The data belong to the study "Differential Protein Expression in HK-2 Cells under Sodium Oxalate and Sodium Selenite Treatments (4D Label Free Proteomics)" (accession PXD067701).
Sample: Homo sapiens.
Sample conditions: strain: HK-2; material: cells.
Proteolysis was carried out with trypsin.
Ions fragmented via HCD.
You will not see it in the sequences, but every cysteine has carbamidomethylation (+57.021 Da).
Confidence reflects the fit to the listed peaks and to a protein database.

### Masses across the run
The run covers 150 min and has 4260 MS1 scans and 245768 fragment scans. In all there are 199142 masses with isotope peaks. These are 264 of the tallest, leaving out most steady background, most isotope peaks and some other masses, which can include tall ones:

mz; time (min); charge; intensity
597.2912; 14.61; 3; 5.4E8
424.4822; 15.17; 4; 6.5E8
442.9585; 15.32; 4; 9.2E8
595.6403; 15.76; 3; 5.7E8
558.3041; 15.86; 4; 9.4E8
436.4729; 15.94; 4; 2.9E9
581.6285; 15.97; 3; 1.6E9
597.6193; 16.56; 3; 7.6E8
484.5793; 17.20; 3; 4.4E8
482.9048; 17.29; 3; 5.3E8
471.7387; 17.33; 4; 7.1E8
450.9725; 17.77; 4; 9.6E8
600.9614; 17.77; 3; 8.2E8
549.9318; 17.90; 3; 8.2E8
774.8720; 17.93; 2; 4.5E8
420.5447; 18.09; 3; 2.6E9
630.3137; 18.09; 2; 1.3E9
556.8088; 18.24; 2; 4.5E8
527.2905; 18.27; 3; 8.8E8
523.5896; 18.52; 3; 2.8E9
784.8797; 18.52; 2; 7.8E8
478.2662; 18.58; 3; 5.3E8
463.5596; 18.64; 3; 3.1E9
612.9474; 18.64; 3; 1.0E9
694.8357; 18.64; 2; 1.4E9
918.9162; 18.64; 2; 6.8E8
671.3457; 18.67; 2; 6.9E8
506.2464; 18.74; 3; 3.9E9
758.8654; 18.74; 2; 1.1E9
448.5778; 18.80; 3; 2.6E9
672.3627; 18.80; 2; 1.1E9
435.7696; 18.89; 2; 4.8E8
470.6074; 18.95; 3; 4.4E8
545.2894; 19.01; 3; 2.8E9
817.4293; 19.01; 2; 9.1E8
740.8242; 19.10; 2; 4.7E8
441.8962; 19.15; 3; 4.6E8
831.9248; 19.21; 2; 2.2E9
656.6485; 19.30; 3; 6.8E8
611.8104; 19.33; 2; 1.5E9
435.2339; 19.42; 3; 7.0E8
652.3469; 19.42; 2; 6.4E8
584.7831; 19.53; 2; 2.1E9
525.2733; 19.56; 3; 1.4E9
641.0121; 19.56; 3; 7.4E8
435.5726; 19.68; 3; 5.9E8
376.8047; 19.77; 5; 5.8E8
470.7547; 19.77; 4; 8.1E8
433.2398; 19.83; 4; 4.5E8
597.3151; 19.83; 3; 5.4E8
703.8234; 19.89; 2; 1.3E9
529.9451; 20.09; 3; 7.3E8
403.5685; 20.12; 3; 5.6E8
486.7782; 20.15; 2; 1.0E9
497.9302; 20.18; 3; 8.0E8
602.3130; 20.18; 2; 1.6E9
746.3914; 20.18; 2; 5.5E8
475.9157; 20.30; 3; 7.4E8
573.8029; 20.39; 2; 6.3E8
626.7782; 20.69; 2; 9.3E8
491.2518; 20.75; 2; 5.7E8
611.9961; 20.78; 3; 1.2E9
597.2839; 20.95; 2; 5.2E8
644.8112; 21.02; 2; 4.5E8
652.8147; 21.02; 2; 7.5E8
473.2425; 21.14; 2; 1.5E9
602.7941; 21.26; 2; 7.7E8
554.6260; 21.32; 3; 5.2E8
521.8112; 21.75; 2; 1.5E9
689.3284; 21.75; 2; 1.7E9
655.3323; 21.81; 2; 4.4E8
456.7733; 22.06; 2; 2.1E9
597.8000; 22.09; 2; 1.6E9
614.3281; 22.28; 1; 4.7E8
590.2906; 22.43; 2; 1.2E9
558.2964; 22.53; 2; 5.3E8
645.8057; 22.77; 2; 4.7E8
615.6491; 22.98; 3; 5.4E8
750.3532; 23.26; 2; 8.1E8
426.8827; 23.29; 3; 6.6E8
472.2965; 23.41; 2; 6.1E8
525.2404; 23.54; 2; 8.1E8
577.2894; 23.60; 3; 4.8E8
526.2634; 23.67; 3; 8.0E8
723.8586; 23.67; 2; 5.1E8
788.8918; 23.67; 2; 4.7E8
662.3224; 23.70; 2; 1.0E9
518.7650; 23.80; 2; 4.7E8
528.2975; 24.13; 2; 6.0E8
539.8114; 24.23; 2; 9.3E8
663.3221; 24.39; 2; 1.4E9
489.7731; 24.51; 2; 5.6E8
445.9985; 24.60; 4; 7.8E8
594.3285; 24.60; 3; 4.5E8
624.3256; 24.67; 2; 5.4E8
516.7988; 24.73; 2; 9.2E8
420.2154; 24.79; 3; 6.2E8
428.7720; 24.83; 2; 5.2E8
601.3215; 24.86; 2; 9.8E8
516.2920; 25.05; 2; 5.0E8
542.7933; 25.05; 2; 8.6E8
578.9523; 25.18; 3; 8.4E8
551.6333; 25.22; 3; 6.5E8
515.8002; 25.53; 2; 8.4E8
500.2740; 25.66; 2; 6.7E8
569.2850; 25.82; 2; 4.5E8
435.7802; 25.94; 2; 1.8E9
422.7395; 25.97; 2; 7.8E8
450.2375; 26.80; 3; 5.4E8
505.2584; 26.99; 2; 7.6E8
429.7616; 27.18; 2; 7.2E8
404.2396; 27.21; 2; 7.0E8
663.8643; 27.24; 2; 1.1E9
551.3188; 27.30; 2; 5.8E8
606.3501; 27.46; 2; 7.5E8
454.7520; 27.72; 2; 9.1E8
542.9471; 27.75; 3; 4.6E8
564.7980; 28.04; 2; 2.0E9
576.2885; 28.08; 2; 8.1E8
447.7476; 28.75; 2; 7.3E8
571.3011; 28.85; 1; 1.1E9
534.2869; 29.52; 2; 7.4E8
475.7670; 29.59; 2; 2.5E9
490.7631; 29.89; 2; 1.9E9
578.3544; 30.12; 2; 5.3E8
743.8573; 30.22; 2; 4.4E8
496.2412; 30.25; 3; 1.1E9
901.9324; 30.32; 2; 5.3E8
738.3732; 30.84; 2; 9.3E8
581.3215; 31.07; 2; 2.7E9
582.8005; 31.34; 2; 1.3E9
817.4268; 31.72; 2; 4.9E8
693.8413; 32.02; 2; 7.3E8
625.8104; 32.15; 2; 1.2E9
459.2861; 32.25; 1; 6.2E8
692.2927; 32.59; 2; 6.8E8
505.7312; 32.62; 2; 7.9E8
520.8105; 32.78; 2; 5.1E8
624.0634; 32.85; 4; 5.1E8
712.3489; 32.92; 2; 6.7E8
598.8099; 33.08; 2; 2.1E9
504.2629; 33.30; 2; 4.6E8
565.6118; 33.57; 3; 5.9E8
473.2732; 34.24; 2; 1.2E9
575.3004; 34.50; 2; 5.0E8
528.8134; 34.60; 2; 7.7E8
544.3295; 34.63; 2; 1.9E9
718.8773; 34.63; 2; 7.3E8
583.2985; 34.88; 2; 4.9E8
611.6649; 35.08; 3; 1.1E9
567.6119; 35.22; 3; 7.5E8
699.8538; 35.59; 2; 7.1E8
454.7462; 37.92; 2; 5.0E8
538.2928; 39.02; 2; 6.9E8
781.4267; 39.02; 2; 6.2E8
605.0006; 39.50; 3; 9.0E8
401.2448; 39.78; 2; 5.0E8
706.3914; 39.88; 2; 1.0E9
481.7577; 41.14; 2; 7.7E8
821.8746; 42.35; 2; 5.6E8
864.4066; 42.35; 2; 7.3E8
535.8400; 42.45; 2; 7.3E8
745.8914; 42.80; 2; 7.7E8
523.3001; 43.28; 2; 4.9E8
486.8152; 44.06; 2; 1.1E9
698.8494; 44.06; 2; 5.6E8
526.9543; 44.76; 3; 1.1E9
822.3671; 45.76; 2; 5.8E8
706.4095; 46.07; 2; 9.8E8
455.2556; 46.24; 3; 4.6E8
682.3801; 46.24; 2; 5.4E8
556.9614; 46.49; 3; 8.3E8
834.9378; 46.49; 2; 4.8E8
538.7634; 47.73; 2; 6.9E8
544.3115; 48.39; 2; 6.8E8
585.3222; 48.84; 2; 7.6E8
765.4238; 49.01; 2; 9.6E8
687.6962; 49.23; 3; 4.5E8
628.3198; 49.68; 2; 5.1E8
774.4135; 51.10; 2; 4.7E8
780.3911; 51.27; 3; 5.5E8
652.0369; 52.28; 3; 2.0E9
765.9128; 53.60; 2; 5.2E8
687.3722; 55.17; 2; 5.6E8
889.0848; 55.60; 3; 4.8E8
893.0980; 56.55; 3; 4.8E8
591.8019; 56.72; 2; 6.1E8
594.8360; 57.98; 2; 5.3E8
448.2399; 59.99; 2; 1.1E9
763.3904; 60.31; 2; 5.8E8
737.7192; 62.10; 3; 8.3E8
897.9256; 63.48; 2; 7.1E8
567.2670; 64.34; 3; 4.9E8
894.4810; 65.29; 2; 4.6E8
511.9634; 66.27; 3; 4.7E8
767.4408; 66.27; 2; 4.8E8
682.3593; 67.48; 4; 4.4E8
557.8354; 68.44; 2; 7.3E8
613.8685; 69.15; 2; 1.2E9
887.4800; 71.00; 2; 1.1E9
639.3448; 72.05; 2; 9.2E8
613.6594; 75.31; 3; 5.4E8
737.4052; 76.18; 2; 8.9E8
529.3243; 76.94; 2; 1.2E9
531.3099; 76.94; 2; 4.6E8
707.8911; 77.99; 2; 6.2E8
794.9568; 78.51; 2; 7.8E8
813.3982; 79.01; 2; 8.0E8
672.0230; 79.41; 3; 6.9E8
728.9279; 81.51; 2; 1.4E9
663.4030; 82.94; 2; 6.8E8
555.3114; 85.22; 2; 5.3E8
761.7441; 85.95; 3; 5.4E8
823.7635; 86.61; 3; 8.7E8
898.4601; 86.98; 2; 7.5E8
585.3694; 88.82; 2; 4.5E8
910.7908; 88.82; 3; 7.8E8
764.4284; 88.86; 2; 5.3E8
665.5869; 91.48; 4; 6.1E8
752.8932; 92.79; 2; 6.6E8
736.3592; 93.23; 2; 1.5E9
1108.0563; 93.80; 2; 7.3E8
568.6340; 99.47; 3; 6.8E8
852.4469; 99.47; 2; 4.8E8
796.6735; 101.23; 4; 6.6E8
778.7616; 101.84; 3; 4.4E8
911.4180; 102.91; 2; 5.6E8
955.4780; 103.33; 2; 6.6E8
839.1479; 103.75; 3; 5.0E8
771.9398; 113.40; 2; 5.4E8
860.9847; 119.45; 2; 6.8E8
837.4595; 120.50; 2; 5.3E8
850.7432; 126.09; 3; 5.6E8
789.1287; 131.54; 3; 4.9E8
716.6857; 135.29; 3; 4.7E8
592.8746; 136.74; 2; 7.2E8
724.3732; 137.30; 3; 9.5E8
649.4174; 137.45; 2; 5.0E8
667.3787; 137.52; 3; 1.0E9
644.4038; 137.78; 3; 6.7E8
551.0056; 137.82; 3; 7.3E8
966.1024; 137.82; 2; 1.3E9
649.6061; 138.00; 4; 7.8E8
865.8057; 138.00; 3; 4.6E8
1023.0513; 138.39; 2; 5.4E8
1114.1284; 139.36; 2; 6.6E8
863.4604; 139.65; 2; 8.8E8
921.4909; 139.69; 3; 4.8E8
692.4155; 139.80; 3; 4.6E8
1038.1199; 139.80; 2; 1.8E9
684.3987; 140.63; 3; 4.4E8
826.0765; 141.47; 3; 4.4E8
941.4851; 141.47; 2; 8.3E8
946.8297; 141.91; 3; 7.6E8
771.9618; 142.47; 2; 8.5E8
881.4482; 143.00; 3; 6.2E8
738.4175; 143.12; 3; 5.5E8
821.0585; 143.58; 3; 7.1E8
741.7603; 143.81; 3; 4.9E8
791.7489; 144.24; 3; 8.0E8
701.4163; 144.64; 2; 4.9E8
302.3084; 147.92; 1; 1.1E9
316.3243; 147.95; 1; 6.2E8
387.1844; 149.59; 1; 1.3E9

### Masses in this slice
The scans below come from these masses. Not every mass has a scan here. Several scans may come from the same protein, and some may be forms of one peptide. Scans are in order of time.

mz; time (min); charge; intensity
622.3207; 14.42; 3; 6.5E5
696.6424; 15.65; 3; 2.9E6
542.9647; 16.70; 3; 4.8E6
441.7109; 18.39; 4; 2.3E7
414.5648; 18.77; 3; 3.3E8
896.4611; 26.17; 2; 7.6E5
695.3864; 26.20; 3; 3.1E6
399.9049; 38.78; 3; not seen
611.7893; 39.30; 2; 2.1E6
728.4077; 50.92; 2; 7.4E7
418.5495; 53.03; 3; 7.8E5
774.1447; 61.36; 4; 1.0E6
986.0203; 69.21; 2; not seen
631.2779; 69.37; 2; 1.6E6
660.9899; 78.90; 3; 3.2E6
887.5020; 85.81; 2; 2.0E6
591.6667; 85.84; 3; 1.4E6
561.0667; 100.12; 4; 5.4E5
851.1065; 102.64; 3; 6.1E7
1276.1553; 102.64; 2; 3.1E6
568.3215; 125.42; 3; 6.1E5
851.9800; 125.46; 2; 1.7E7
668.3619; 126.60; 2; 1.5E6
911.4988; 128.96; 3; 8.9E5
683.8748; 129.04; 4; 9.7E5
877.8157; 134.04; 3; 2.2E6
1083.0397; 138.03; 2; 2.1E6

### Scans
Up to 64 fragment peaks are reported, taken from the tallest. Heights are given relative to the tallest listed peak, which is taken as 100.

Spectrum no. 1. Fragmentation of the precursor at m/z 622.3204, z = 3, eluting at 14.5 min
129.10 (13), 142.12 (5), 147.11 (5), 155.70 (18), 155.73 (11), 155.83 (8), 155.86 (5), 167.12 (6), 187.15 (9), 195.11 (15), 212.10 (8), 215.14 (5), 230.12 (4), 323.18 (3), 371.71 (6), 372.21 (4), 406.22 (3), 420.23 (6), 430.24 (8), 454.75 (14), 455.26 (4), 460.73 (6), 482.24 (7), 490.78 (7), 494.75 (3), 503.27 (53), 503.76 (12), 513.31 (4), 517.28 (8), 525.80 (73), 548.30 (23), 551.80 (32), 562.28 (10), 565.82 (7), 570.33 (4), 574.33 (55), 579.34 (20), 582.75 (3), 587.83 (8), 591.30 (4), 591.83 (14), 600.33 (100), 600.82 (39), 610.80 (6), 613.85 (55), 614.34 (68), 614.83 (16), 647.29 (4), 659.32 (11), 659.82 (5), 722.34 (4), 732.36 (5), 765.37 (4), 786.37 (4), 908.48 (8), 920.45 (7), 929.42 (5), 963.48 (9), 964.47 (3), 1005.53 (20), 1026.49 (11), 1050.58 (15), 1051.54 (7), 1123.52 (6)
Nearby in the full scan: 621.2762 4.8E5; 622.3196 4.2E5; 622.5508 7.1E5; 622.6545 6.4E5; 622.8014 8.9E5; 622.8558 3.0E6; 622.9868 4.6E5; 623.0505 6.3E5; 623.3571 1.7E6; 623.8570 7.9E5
Annotated peaks: 129.10 y1-H2O, 147.11 y1, 323.18 b6++, 371.71 b7++, 420.23 b8++, 430.24 y4, 503.27 b10-H2O++, 503.76 b10-NH3++, 548.30 b5, 562.28 y11++, 610.80 y12++, 659.32 y13++, 786.37 b16-H2O++, 929.42 y9, 1005.53 b10-H2O, 1026.49 y10, 1123.52 y11
ID: KGPQHPPPPSGPEEPGEK (very likely, 90%)
Protein: Protein diaphanous homolog 3 (DIAPH3, Q9NSV4)

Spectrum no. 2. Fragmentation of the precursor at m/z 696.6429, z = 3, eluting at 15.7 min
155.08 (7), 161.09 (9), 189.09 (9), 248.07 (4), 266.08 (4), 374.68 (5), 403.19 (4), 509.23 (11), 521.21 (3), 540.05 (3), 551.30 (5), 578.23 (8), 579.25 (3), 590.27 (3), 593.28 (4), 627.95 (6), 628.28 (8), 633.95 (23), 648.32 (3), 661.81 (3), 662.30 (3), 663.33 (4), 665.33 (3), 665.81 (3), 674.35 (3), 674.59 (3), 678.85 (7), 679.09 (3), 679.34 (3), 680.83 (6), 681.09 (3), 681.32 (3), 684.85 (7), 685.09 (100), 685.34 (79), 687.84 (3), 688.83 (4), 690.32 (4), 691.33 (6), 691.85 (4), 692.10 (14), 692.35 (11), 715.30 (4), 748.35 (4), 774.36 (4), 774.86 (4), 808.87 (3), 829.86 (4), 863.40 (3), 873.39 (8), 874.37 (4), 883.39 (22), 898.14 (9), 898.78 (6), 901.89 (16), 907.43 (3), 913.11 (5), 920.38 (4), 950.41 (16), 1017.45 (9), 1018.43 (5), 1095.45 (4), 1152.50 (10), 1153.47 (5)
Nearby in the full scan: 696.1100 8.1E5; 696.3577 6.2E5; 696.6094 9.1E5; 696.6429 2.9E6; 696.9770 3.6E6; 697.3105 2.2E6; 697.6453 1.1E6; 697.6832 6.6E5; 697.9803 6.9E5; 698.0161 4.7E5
Annotated peaks: 161.09 a2, 189.09 b2, 248.07 y2-H2O, 266.08 y2, 521.21 y5, 578.23 y6, 633.95 y21+++, 715.30 y7, 829.86 y18++, 873.39 y19++, 883.39 y9, 901.89 y20++, 950.41 y21++, 1095.45 y11, 1152.50 y12
ID: STPGSGSGPAHGPDPAHGPASCS (very likely, 90%)
Protein: Transcription factor MafF (MAFF, Q9ULX9)

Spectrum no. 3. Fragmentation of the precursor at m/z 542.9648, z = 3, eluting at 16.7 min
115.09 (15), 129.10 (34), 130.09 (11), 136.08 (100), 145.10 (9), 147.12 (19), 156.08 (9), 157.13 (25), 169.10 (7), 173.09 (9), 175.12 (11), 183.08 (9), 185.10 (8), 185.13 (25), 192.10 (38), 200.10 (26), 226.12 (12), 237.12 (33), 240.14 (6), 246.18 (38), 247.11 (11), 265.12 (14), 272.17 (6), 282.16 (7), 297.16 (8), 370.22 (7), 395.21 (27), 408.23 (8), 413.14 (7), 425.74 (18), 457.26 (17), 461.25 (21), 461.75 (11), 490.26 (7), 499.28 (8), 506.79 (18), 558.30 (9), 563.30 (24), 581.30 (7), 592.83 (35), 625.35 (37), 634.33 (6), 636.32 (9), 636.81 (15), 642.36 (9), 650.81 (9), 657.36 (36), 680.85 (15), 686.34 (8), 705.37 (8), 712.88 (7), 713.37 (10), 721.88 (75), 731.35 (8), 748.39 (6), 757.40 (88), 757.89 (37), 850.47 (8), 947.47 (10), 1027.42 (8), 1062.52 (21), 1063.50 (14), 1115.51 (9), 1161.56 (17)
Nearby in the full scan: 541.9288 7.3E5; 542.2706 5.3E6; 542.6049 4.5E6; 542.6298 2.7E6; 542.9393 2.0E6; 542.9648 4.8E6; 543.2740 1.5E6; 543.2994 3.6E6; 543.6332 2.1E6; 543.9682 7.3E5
Annotated peaks: 157.13 a2, 175.12 y1, 185.13 b2, 457.26 y9++, 461.25 y5, 506.79 y10++, 558.30 y6, 592.83 y12++, 657.36 y13++, 712.88 y14-H2O++, 713.37 y14-NH3++, 721.88 y14++, 748.39 y15-H2O++, 757.40 y15++
ID: IAEETAVAQRPGGATR (near certain, 99%)
Protein: Golgin subfamily A member 1 (GOLGA1, Q92805)

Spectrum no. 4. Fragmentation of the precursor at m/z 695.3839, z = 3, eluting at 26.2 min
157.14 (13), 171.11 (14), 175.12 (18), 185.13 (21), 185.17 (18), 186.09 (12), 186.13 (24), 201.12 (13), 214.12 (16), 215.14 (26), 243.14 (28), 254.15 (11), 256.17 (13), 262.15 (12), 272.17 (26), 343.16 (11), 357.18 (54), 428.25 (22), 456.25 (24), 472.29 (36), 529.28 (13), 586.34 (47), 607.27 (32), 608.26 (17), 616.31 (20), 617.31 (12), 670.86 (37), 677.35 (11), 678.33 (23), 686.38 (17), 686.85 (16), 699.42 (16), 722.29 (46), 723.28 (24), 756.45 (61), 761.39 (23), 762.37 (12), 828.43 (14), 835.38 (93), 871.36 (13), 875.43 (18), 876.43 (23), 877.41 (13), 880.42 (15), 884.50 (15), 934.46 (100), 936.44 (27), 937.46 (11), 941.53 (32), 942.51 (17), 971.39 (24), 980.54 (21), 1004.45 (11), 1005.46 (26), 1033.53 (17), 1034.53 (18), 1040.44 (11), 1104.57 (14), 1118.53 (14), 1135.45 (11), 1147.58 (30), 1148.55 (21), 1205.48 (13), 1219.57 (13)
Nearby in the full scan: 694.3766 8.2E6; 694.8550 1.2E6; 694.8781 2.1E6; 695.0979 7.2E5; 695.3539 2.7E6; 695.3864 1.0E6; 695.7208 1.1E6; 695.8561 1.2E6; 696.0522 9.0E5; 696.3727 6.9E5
Annotated peaks: 175.12 y1, 185.17 a2, 262.15 y2, 472.29 y4, 586.34 y5, 699.42 y6, 756.45 y7, 884.50 y8, 941.53 y9, 980.54 b9, 1104.57 y10
ID: IVKPQTSPEYGQGINPISR (near certain, 99%)
Protein: Double-stranded RNA-binding protein Staufen homolog 1 (STAU1, O95793)

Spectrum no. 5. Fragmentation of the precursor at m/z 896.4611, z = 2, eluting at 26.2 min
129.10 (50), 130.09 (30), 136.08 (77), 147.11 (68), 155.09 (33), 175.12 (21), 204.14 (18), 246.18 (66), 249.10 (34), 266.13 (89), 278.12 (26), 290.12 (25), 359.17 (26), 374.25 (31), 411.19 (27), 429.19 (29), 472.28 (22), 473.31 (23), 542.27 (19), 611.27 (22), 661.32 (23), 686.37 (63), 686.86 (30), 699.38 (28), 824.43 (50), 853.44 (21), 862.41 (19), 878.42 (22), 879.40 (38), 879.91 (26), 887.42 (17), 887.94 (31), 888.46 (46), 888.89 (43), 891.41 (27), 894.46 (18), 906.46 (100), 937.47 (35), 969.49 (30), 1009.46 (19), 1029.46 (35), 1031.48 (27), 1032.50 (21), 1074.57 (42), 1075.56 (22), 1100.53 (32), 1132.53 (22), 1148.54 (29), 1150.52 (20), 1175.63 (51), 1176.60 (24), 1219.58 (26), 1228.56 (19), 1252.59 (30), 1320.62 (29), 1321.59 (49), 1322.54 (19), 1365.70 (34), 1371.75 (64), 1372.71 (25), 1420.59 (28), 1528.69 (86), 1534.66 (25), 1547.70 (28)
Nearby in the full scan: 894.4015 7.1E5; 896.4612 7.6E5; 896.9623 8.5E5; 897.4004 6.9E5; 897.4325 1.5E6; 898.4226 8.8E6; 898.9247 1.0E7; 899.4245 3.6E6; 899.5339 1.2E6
Annotated peaks: 129.10 y1-H2O, 130.09 y1-NH3, 147.11 y1, 359.17 b3, 887.94 p-NH3++, 888.46 y9-H2O, 906.46 y9, 1148.54 y11, 1219.58 y12, 1320.62 y13
ID: AWTLTANQPSSQATTSK (likely, 65%)
Protein: Gamma-tubulin complex component 3 (TUBGCP3, Q96CW5), if the peptide is right

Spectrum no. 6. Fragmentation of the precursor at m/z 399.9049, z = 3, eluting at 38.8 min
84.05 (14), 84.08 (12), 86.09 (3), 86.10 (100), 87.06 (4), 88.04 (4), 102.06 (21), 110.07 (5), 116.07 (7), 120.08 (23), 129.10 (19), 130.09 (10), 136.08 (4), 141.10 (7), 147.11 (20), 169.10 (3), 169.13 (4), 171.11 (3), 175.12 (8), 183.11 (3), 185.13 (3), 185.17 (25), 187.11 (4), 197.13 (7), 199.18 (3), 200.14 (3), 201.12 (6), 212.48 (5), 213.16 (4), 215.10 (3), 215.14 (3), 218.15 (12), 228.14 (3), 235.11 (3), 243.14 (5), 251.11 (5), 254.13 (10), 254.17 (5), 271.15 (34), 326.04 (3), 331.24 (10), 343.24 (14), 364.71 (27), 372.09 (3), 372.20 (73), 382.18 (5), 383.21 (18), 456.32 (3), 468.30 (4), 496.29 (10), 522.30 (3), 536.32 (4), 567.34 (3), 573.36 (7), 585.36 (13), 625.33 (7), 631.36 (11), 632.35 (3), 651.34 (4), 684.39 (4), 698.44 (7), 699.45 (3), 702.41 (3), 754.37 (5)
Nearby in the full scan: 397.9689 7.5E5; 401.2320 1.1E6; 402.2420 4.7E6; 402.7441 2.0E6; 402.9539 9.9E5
Annotated peaks: 84.05 E-H2O immonium, 84.08 K-NH3 immonium, 86.10 L/I immonium, 102.06 E immonium, 129.10 y1-H2O, 130.09 y1-NH3, 147.11 y1, 200.14 y2-H2O, 201.12 y2-NH3, 218.15 y2, 331.24 y3, 383.21 b3, 468.30 a4, 496.29 b4, 573.36 y5, 625.33 b5, 684.39 y6-H2O, 702.41 y6, 754.37 b6
ID: RPELEELLAK (near certain, 99%)
Protein: Large ribosomal subunit protein mL48 (MRPL48, Q96GC5)

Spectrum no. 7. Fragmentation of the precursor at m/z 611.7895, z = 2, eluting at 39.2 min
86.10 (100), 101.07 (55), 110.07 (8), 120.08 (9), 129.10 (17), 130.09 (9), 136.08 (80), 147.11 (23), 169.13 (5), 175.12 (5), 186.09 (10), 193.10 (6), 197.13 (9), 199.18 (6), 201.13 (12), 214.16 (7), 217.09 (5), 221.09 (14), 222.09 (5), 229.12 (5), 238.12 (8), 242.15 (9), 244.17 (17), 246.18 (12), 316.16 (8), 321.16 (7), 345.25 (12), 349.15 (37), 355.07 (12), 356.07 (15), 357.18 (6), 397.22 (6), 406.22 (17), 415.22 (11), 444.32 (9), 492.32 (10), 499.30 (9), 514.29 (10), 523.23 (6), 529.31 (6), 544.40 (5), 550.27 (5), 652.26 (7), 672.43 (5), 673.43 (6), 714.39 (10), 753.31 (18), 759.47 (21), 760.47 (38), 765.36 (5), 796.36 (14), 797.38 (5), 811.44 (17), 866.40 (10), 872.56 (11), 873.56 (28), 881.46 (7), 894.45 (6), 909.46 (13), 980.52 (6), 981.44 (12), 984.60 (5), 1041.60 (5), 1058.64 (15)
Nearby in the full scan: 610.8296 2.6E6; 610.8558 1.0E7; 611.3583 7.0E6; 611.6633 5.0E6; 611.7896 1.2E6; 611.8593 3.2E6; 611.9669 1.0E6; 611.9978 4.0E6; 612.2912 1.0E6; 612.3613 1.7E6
Annotated peaks: 86.10 L/I immonium, 101.07 a2, 175.12 y1, 214.16 a3, 242.15 b3, 357.18 b4, 652.26 y5, 753.31 y6, 866.40 y7, 981.44 y8
ID: AGLDLTEMCGR (likely, 80%)
Protein: Enoyl-CoA delta isomerase 1, mitochondrial (ECI1, P42126), if the peptide is right

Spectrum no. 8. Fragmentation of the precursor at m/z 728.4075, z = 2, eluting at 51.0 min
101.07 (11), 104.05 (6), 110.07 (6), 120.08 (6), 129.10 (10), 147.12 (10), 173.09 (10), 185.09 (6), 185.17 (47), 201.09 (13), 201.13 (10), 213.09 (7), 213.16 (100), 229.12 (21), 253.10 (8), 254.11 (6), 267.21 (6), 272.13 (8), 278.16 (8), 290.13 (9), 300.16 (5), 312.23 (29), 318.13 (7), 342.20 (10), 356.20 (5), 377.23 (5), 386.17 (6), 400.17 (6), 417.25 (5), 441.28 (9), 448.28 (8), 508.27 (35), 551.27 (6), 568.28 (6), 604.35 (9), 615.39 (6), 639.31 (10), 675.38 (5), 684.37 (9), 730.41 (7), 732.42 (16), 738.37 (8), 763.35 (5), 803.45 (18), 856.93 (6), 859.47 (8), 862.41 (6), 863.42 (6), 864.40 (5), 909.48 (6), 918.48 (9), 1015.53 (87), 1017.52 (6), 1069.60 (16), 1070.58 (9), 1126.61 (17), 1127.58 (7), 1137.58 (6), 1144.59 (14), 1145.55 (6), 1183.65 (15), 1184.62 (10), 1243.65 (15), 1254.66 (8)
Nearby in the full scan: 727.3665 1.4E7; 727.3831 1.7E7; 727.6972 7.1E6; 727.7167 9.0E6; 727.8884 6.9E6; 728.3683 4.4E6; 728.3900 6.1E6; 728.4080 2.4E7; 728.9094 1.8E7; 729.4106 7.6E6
Annotated peaks: 104.05 M immonium, 129.10 y1-H2O, 147.12 y1, 185.09 int(PD-CO), 185.17 a2, 201.13 int(VE-CO), 213.09 int(PD), 213.16 b2, 229.12 int(VE), 278.16 y2, 312.23 b3, 342.20 int(LVE), 377.23 y3, 441.28 b4, 508.27 y11++, 604.35 y6, 732.42 y8, 803.45 y9, 909.48 b10, 918.48 y10, 1015.53 y11, 1144.59 y12, 1243.65 y13
ID: VLVEPDAGAGVAVMK (near certain, 99%)
Protein: Enoyl-CoA delta isomerase 1, mitochondrial (ECI1, P42126)

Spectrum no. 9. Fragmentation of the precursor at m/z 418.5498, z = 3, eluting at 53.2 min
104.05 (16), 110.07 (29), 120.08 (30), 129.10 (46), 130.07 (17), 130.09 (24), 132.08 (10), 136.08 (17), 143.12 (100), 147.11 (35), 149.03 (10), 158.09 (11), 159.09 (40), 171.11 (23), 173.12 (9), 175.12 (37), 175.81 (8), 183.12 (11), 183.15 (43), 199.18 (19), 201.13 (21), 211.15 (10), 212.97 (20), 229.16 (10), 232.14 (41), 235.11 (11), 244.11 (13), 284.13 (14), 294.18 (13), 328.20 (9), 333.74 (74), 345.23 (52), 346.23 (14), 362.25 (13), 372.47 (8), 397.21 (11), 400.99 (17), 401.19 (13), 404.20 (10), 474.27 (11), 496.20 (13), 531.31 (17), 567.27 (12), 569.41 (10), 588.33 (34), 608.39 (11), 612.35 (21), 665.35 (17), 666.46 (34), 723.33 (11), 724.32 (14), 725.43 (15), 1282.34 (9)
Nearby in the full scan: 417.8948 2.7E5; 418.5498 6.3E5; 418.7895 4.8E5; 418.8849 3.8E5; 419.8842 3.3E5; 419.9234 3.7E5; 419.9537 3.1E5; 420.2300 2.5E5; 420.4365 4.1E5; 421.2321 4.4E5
Annotated peaks: 110.07 H immonium, 158.09 y1-NH3, 159.09 W immonium, 173.12 y3++, 175.12 y1, 232.14 y2, 244.11 b2, 328.20 y3-NH3, 345.23 y3, 496.20 b4, 531.31 y4, 588.33 y5, 723.33 b7
ID: GWHDVAGWLGR (near certain, 99%)
Protein: ATP-dependent 6-phosphofructokinase, liver type (PFKL, P17858)

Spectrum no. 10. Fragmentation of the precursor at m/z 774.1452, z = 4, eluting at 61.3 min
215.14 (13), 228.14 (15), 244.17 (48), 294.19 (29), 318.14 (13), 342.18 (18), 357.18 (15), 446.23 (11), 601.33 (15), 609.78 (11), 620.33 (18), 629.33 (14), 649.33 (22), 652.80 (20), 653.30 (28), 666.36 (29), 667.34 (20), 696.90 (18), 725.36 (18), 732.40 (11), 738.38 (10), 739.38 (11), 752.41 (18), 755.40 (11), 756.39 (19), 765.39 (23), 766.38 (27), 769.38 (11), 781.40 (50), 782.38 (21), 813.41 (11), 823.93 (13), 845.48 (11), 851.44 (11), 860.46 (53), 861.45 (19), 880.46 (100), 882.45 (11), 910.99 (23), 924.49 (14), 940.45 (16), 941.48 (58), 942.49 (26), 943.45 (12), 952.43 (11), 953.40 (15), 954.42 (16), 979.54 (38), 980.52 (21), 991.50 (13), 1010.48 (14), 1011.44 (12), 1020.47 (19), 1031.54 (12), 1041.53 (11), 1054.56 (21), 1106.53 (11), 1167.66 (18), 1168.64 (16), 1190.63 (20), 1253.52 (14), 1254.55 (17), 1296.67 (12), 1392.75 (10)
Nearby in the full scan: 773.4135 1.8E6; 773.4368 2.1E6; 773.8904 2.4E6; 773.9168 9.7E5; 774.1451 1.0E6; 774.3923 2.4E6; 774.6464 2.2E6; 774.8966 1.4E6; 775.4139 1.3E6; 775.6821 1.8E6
Annotated peaks: 696.90 y13++, 738.38 b7-H2O, 756.39 b7, 813.41 b8, 851.44 y16-H2O++, 860.46 y16++, 940.45 y17++, 941.48 b9, 1020.47 y18++, 1054.56 b10, 1167.66 y11, 1392.75 y13
ID: TFGHLSLGQICCPDDPQPAKDQLATVPK (very likely, 90%)
Protein: Microtubule-actin cross-linking factor 1, isoforms 6/7 (MACF1, O94854)

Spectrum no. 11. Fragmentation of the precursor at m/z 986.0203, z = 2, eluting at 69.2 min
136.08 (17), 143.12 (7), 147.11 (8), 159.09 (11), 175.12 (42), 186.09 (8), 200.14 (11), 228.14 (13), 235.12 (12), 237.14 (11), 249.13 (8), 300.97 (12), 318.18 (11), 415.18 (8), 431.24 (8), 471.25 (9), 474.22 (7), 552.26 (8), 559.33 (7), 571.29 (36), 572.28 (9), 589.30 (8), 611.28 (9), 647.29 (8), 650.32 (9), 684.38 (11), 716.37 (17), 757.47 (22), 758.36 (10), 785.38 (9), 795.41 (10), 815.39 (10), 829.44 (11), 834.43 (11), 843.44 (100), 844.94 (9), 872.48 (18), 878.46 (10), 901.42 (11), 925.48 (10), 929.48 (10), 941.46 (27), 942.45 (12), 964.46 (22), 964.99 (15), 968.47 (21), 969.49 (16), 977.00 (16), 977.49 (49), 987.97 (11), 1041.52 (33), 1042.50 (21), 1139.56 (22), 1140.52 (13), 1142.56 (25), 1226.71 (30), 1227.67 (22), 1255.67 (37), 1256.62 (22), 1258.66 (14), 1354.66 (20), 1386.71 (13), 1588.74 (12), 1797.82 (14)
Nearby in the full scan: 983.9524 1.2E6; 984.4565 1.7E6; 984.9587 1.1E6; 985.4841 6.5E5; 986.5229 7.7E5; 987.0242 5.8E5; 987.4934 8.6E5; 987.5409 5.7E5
Annotated peaks: 143.12 a2, 175.12 y1, 431.24 int(PPHV), 474.22 y4, 571.29 y5, 684.38 y6, 716.37 b7, 815.39 y7, 834.43 y15-H2O++, 843.44 y15++, 977.00 p-H2O++, 977.49 p-NH3++, 1041.52 y9, 1142.56 y10
ID: GIDPPHVLTPEMIPPSDR (near certain, 98%)
Protein: Epidermal growth factor receptor substrate 15 (EPS15, P42566)

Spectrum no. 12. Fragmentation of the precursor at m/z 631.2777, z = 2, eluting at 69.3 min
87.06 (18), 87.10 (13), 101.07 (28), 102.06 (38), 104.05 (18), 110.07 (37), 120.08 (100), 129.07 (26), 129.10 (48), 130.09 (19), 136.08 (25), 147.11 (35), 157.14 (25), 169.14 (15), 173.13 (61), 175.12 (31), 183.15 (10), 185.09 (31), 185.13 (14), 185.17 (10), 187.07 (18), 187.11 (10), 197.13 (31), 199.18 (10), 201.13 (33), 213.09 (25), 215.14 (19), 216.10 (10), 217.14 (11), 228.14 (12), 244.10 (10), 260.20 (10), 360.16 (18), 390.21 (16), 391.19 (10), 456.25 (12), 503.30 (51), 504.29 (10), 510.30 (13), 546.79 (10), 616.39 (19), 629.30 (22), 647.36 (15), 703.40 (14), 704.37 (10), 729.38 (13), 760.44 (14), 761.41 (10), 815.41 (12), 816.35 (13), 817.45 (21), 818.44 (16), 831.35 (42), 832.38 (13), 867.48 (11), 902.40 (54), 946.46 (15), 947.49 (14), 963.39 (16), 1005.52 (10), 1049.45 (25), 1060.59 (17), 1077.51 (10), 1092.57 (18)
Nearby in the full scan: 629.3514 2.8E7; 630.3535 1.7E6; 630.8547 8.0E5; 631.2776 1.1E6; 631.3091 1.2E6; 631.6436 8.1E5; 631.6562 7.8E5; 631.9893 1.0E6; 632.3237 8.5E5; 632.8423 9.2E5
Annotated peaks: 120.08 F immonium, 175.12 y1, 185.09 a2, 213.09 b2, 360.16 b3, 629.30 y4, 831.35 y6, 902.40 y7, 1049.45 y8
ID: DPFASDCFFR (near certain, 99%)
Protein: Epidermal growth factor receptor substrate 15 (EPS15, P42566)

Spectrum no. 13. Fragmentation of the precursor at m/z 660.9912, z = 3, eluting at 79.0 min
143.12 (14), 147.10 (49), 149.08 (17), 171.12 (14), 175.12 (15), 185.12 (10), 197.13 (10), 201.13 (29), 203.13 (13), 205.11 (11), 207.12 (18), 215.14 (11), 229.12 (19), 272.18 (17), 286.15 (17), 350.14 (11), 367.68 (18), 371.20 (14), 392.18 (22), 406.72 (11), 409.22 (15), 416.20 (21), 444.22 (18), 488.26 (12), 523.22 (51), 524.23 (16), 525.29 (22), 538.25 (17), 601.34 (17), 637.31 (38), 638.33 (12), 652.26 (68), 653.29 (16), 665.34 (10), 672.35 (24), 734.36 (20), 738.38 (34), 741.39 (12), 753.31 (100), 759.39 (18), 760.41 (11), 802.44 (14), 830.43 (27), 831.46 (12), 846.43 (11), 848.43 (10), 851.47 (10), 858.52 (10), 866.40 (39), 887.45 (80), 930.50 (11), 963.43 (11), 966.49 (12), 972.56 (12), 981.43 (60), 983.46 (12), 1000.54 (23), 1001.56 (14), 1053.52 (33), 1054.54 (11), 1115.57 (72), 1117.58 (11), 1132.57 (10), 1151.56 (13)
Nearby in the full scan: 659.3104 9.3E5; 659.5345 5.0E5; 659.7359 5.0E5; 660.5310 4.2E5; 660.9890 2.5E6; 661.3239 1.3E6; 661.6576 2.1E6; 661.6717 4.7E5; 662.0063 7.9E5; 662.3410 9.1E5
Annotated peaks: 143.12 int(GL-CO), 171.12 int(GL), 175.12 y1, 201.13 int(LD-CO), 215.14 int(LT), 229.12 int(LD), 392.18 y3, 406.72 b8-H2O++, 444.22 b9++, 523.22 y4, 525.29 b5, 652.26 y5, 665.34 b13++, 672.35 b6, 741.39 b7-H2O, 753.31 y6, 759.39 b7, 830.43 b8, 866.40 y7, 887.45 b9, 963.43 y8-H2O, 981.43 y8, 1000.54 b10, 1115.57 b11
ID: DRPGVFSAGLDLTEMCGR (near certain, 99%)
Protein: Enoyl-CoA delta isomerase 1, mitochondrial (ECI1, P42126)

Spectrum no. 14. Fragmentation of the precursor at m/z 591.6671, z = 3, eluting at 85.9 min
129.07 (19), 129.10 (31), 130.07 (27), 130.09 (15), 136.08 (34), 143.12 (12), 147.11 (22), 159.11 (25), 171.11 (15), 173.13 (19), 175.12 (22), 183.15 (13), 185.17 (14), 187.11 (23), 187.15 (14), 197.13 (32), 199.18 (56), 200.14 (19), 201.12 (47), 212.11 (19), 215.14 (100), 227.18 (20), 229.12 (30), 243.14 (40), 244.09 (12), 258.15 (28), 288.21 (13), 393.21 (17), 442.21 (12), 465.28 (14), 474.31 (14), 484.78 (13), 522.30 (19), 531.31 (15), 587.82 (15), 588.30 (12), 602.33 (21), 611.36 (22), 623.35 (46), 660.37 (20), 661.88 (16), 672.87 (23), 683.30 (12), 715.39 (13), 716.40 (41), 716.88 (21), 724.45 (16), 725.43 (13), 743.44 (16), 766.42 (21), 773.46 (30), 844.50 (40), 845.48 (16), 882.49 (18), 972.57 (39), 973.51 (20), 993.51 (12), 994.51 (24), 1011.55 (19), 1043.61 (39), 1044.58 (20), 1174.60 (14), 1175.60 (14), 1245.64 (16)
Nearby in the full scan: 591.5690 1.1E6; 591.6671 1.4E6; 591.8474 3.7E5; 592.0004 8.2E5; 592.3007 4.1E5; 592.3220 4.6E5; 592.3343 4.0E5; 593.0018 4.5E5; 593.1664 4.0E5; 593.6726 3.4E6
Annotated peaks: 129.10 y1-H2O, 130.09 y1-NH3, 147.11 y1, 215.14 a2, 243.14 b2, 258.15 int(SVA), 522.30 y9++, 531.31 y4, 587.82 y10++, 623.35 y11++, 660.37 y5, 672.87 y12++, 716.40 y13++, 773.46 y6, 844.50 y7, 972.57 y8, 1043.61 y9, 1174.60 y10, 1175.60 y10 isotope, 1245.64 y11
ID: EIVSVAMAQALEEVRK (near certain, 99%)
Protein: Golgin subfamily A member 1 (GOLGA1, Q92805)

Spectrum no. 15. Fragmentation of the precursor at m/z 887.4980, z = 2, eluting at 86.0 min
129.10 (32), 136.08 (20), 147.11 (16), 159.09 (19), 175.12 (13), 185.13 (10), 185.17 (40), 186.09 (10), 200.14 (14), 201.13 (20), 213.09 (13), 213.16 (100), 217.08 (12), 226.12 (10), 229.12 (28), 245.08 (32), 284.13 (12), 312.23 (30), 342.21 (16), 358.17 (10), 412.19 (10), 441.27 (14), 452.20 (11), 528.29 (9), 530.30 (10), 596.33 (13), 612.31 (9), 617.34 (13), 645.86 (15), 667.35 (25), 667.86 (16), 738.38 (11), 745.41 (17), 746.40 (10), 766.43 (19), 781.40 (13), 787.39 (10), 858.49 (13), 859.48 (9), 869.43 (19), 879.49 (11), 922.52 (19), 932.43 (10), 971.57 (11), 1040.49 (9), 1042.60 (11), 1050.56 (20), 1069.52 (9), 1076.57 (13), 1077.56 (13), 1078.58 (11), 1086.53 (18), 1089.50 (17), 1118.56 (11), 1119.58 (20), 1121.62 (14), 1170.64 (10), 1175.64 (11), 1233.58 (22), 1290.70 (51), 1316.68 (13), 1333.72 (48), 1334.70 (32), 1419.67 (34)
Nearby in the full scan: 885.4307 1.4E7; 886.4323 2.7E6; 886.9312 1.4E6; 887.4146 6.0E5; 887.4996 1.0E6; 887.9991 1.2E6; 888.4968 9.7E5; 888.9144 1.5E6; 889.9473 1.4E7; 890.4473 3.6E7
Relative to scan 8, this peptide measures about 318.18 Da heavier. Recurring here: scan 8's b2, b3, b4 and y1. Shifted by that mass, divided by the ion's charge: that scan's y2 to 596.33 (y4 here), y6 to 922.52 (y8 here), y9 to 1121.62 (y11 here), y11 to 1333.72 (y13 here), y11++ to 667.35 (y13++ here).
Annotated peaks: 129.10 y1-H2O, 147.11 y1, 185.17 a2, 186.09 int(GAG), 213.16 b2, 284.13 int(PDA), 312.23 b3, 441.27 b4, 596.33 y4, 667.35 y13++, 766.43 y6, 922.52 y8, 1121.62 y11, 1316.68 y13-NH3, 1333.72 y13
ID: VLVEPDAGAGVAVMK(carb)FK (very likely, 85%)
Protein: Enoyl-CoA delta isomerase 1, mitochondrial (ECI1, P42126)

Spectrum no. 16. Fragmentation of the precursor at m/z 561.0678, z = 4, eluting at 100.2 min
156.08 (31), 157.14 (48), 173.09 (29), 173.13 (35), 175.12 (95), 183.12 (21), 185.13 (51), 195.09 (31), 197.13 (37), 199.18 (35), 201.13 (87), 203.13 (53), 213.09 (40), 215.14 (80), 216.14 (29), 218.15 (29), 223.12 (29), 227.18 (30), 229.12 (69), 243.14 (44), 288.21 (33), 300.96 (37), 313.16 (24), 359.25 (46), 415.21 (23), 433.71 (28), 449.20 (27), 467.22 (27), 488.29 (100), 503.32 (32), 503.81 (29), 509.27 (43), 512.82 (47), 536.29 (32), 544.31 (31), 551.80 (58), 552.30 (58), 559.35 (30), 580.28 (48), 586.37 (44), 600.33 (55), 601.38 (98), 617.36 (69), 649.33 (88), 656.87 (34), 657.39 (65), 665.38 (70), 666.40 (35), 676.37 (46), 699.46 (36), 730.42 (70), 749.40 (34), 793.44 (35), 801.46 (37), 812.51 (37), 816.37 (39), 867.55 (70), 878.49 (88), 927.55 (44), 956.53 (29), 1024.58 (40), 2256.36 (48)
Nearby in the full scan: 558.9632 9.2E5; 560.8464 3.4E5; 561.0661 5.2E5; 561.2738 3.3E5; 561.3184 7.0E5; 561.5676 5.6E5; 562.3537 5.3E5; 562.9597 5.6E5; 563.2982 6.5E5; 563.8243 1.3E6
Annotated peaks: 175.12 y1, 195.09 b2, 288.21 y2, 359.25 y3, 449.20 b5-H2O, 488.29 y4, 536.29 b10++, 600.33 b11++, 601.38 y5, 656.87 b12++, 730.42 y6, 801.46 y7, 1024.58 y9-H2O
ID: GHNSALLQIHQLQAELEALR (near certain, 99%)
Protein: Golgin subfamily A member 1 (GOLGA1, Q92805)

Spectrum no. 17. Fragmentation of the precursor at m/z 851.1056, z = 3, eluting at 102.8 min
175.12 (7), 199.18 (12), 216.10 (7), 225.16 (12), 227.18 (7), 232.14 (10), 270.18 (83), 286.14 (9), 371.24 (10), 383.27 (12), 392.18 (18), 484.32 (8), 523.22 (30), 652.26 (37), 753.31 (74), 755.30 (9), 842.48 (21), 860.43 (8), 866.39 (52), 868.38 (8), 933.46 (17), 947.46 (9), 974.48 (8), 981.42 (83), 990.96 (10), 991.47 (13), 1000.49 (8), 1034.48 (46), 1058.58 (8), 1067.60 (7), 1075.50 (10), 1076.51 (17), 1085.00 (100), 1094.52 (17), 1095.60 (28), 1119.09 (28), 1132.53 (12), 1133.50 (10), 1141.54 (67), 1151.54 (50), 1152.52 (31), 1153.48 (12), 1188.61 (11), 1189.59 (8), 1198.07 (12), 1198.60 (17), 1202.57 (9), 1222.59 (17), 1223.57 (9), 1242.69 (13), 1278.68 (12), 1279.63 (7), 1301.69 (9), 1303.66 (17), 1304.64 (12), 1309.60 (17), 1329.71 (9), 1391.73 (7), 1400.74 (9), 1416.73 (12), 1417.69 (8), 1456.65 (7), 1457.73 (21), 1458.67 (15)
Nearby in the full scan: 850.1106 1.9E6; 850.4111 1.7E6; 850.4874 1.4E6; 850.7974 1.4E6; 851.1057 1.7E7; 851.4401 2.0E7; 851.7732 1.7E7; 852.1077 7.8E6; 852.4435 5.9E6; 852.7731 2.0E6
Relative to scan 13, the neutral mass is about 570.34 Da heavier. Recurring here: that scan's y1, y3, y4, y5, y6, y7 and y8. Moved by the same mass: scan 13's b6 to 1242.69 (b12 here), b7 to 1329.71 (b13 here).
Annotated peaks: 175.12 y1, 199.18 int(IL-CO), 216.10 int(SAG), 227.18 int(IL), 232.14 y2, 270.18 b3, 286.14 int(GLD), 383.27 b4, 392.18 y3, 484.32 b5, 523.22 y4, 652.26 y5, 753.31 y6, 842.48 b8, 866.39 y7, 933.46 y17++, 981.42 y8, 990.96 y18++, 991.47 y18++ isotope, 1034.48 y19++, 1076.51 y20-NH3++, 1085.00 y20++, 1094.52 y9, 1095.60 b11, 1132.53 y21-H2O++, 1133.50 y10-H2O, 1141.54 y21++, 1151.54 y10, 1189.59 y22-NH3++, 1198.07 y22++, 1222.59 y11, 1242.69 b12, 1309.60 y12, 1329.71 b13, 1400.74 b14, 1456.65 y13
ID: GVILTSDRPGVFSAGLDLTEMCGR (near certain, 99%)
Protein: Enoyl-CoA delta isomerase 1, mitochondrial (ECI1, P42126)

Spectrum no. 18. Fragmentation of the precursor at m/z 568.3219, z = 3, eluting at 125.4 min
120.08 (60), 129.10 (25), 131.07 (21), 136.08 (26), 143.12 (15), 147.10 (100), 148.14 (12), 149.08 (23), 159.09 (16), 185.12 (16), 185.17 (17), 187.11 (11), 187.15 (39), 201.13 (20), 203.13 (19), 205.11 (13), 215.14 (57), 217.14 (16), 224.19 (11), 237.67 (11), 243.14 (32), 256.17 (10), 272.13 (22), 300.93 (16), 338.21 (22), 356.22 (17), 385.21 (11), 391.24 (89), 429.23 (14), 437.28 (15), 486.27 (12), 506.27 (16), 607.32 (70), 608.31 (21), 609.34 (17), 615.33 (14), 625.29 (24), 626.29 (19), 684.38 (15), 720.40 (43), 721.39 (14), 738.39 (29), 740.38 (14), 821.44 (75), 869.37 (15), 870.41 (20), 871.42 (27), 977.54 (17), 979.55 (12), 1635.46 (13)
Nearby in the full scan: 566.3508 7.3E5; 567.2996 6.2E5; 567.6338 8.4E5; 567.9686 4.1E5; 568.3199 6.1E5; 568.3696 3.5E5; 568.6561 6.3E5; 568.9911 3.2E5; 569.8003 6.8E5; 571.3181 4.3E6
Annotated peaks: 120.08 F immonium, 129.10 y1-H2O, 215.14 a2, 243.14 b2, 272.13 int(VGD), 338.21 b3-H2O, 356.22 b3, 385.21 int(LVGD), 391.24 y3, 437.28 b4-H2O, 506.27 y4, 607.32 y5, 609.34 b6-H2O, 720.40 y6, 821.44 y7, 977.54 y9
ID: EILVGDVGVTITDPFK (very likely, 90%)
Protein: Destrin (DSTN, P60981)

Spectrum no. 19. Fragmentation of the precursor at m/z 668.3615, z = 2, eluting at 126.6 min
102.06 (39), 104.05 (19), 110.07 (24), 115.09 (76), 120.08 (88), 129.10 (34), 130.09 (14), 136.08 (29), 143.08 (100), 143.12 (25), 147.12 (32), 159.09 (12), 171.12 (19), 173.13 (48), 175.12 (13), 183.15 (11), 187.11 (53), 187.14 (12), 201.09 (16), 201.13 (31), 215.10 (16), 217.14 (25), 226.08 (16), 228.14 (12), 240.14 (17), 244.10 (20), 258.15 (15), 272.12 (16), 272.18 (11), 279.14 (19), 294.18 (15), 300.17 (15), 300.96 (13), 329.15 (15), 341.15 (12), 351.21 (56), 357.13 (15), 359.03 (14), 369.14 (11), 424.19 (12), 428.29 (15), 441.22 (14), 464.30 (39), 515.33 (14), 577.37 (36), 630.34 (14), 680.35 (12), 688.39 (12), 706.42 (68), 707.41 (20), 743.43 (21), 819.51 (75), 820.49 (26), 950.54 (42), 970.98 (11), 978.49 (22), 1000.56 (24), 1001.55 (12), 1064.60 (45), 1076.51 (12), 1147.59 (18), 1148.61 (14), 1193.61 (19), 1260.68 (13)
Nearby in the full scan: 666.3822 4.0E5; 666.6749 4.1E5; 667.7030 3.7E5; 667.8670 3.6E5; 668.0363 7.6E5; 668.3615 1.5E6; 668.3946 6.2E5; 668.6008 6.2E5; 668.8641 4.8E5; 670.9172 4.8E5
Annotated peaks: 102.06 E immonium, 104.05 M immonium, 115.09 a2, 120.08 F immonium, 129.10 y1-H2O, 130.09 y1-NH3, 143.08 b2, 143.12 int(LG-CO), 147.12 y1, 171.12 int(LG), 201.09 int(AE), 226.08 int(EN-H2O), 244.10 int(EN), 272.12 b3, 294.18 y2, 351.21 y3, 369.14 b4-NH3, 464.30 y4, 577.37 y5, 688.39 y6-H2O, 706.42 y6, 819.51 y7, 950.54 y8, 1064.60 y9, 1193.61 y10
ID: AAENMLEILGFK (near certain, 99%)
Protein: Double-stranded RNA-binding protein Staufen homolog 1 (STAU1, O95793)

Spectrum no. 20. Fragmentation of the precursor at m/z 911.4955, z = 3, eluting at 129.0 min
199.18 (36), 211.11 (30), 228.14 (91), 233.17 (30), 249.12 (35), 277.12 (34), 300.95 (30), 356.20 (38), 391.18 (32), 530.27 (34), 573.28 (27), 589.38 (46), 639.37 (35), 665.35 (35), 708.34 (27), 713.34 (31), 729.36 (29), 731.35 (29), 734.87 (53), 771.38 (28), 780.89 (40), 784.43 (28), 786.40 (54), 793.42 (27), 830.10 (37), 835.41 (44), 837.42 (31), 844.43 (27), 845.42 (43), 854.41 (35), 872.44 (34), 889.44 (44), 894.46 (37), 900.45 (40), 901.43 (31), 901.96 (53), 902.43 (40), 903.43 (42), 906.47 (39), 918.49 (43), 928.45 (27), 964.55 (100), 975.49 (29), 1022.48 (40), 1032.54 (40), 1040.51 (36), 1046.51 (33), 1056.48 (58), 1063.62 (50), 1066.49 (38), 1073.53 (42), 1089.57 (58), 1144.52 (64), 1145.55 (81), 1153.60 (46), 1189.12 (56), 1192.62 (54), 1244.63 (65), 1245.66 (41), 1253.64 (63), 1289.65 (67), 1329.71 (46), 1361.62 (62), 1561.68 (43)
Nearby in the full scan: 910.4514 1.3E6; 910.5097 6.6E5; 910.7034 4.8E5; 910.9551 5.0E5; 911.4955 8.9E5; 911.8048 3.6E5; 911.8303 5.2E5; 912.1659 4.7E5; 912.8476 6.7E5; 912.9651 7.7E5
Annotated peaks: 211.11 b2-NH3, 228.14 b2, 356.20 b3, 589.38 y5, 665.35 y11++, 784.43 y14-NH3++, 835.41 b15++, 964.55 y8, 1063.62 y9, 1089.57 y19++, 1153.60 y20++, 1189.12 y21++, 1244.63 b11-NH3, 1329.71 y11
ID: VQQAQDLDHIIAAHEVFLDTIISR (very likely, 90%)
Protein: Gamma-tubulin complex component 3 (TUBGCP3, Q96CW5)

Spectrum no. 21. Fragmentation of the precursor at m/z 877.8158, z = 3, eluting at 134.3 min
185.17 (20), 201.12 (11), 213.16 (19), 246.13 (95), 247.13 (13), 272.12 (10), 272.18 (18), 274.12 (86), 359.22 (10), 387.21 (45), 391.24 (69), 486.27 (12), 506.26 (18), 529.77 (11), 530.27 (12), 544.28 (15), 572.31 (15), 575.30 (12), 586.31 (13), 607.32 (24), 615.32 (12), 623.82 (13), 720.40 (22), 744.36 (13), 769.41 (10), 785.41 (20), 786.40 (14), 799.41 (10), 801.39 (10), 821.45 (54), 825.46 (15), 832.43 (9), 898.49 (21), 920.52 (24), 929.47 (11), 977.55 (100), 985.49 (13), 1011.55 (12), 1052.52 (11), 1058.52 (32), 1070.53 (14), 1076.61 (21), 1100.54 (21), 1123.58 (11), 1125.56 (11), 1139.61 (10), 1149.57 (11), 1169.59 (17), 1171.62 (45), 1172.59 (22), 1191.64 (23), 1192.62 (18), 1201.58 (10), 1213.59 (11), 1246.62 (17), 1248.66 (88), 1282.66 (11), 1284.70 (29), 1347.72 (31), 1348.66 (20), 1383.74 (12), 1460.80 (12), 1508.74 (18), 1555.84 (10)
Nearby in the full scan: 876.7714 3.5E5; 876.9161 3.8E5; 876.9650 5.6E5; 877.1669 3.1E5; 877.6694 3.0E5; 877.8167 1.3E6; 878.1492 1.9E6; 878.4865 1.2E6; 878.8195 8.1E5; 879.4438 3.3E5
Relative to scan 18, the neutral mass is about 928.48 Da heavier. Shared peaks include that scan's y3, y4, y5, y6, y7 and y9. Moved by the same mass: scan 18's b2 to 1171.62 (b10 here), b3 to 1284.70 (b11 here).
Annotated peaks: 185.17 int(IV-CO), 201.12 int(VT), 213.16 int(IV), 246.13 a2, 274.12 b2, 359.22 a3, 387.21 b3, 391.24 y3, 486.27 b4, 506.26 y4, 529.77 b9++, 530.27 b9++ isotope, 586.31 b10++, 607.32 y5, 615.32 b5, 720.40 y6, 744.36 b6, 769.41 b14-H2O++, 801.39 b7, 821.45 y7, 920.52 y8, 929.47 b8, 977.55 y9, 1058.52 b9, 1076.61 y10, 1169.59 b22++, 1171.62 b10, 1191.64 y11, 1248.66 y12, 1284.70 b11, 1347.72 y13, 1383.74 b12, 1460.80 y14, 1555.84 b14
ID: CIIVEEGKEILVGDVGVTITDPFK (near certain, 99%)
Protein: Destrin (DSTN, P60981)

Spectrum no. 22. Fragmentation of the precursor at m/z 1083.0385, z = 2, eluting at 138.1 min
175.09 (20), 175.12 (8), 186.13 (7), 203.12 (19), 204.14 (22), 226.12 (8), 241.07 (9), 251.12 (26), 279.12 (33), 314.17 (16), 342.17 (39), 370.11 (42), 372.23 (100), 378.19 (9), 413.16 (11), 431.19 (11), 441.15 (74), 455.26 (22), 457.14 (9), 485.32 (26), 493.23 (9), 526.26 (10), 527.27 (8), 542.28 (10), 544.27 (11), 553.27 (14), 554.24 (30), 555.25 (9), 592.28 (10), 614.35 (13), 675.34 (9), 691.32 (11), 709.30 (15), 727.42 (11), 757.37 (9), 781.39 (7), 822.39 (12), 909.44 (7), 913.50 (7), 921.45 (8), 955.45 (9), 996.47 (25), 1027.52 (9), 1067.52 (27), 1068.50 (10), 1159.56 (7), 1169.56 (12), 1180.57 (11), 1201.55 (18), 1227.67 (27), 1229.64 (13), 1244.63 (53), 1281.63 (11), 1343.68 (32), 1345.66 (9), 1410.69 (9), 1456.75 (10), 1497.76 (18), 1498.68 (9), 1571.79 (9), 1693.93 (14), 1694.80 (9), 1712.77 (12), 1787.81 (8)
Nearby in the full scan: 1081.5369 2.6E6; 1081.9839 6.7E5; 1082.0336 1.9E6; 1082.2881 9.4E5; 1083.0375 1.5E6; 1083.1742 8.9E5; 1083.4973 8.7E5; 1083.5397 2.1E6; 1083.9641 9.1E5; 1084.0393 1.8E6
Annotated peaks: 186.13 y2-H2O, 204.14 y2, 251.12 a2, 279.12 b2, 372.23 y4, 378.19 b3, 485.32 y5, 614.35 y6, 709.30 b6, 727.42 y7, 822.39 b7, 921.45 b8, 1169.56 y10-H2O, 1244.63 y11, 1343.68 y12, 1456.75 y13, 1571.79 y14
ID: FMVDTDIVGCNWLELPAGK (near certain, 99%)
Protein: DNA polymerase delta catalytic subunit (POLD1, P28340)

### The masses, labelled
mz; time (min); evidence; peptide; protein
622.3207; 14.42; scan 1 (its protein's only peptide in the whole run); KGPQHPPPPSGPEEPGEK; DIAPH3 (rests on one peptide)
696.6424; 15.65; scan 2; STPGSGSGPAHGPDPAHGPASCS; MAFF
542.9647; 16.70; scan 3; IAEETAVAQRPGGATR; GOLGA1
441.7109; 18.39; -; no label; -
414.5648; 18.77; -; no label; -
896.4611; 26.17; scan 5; AWTLTANQPSSQATTSK (uncertain); TUBGCP3, if the peptide is right
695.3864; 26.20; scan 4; IVKPQTSPEYGQGINPISR; STAU1
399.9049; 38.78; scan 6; RPELEELLAK; MRPL48
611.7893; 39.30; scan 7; AGLDLTEMCGR (uncertain); ECI1, if the peptide is right
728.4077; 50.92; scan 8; VLVEPDAGAGVAVMK; ECI1
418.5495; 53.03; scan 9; GWHDVAGWLGR; PFKL
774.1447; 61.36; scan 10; TFGHLSLGQICCPDDPQPAKDQLATVPK; MACF1
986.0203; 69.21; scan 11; GIDPPHVLTPEMIPPSDR; EPS15
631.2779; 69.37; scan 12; DPFASDCFFR; EPS15
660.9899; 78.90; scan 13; DRPGVFSAGLDLTEMCGR; ECI1
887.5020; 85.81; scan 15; VLVEPDAGAGVAVMK(carb)FK; ECI1
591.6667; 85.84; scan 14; EIVSVAMAQALEEVRK; GOLGA1
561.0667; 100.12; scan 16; GHNSALLQIHQLQAELEALR; GOLGA1
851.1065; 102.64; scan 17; GVILTSDRPGVFSAGLDLTEMCGR; ECI1
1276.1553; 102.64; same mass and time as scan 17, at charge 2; GVILTSDRPGVFSAGLDLTEMCGR; ECI1
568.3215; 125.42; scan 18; EILVGDVGVTITDPFK; DSTN
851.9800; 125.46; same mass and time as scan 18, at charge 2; EILVGDVGVTITDPFK; DSTN
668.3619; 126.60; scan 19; AAENMLEILGFK; STAU1
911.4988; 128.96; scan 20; VQQAQDLDHIIAAHEVFLDTIISR; TUBGCP3
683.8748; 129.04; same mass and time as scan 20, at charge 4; VQQAQDLDHIIAAHEVFLDTIISR; TUBGCP3
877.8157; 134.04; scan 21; CIIVEEGKEILVGDVGVTITDPFK; DSTN
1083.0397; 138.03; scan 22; FMVDTDIVGCNWLELPAGK; POLD1

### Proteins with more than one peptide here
- Scans 3, 14 and 16: 3 peptides of Golgin subfamily A member 1 (GOLGA1, Q92805). These scans cover residues 9-24, 476-491 and 534-553 of its 767 residues.
- Scans 4 and 19: 2 peptides of Double-stranded RNA-binding protein Staufen homolog 1 (STAU1, O95793). These scans cover residues 272-290 and 344-355 of its 577 residues.
- Scans 8, 13, 15 and 17: 4 peptides of Enoyl-CoA delta isomerase 1, mitochondrial (ECI1, P42126). These scans cover residues 47-63 and 93-116 of its 302 residues. Scan 7 may belong here too.
- Scans 11 and 12: 2 peptides of Epidermal growth factor receptor substrate 15 (EPS15, P42566). These scans cover residues 296-313 and 651-660 of its 896 residues.
- Scans 18 and 21: 2 peptides of Destrin (DSTN, P60981). These scans cover residues 46-69 of its 165 residues.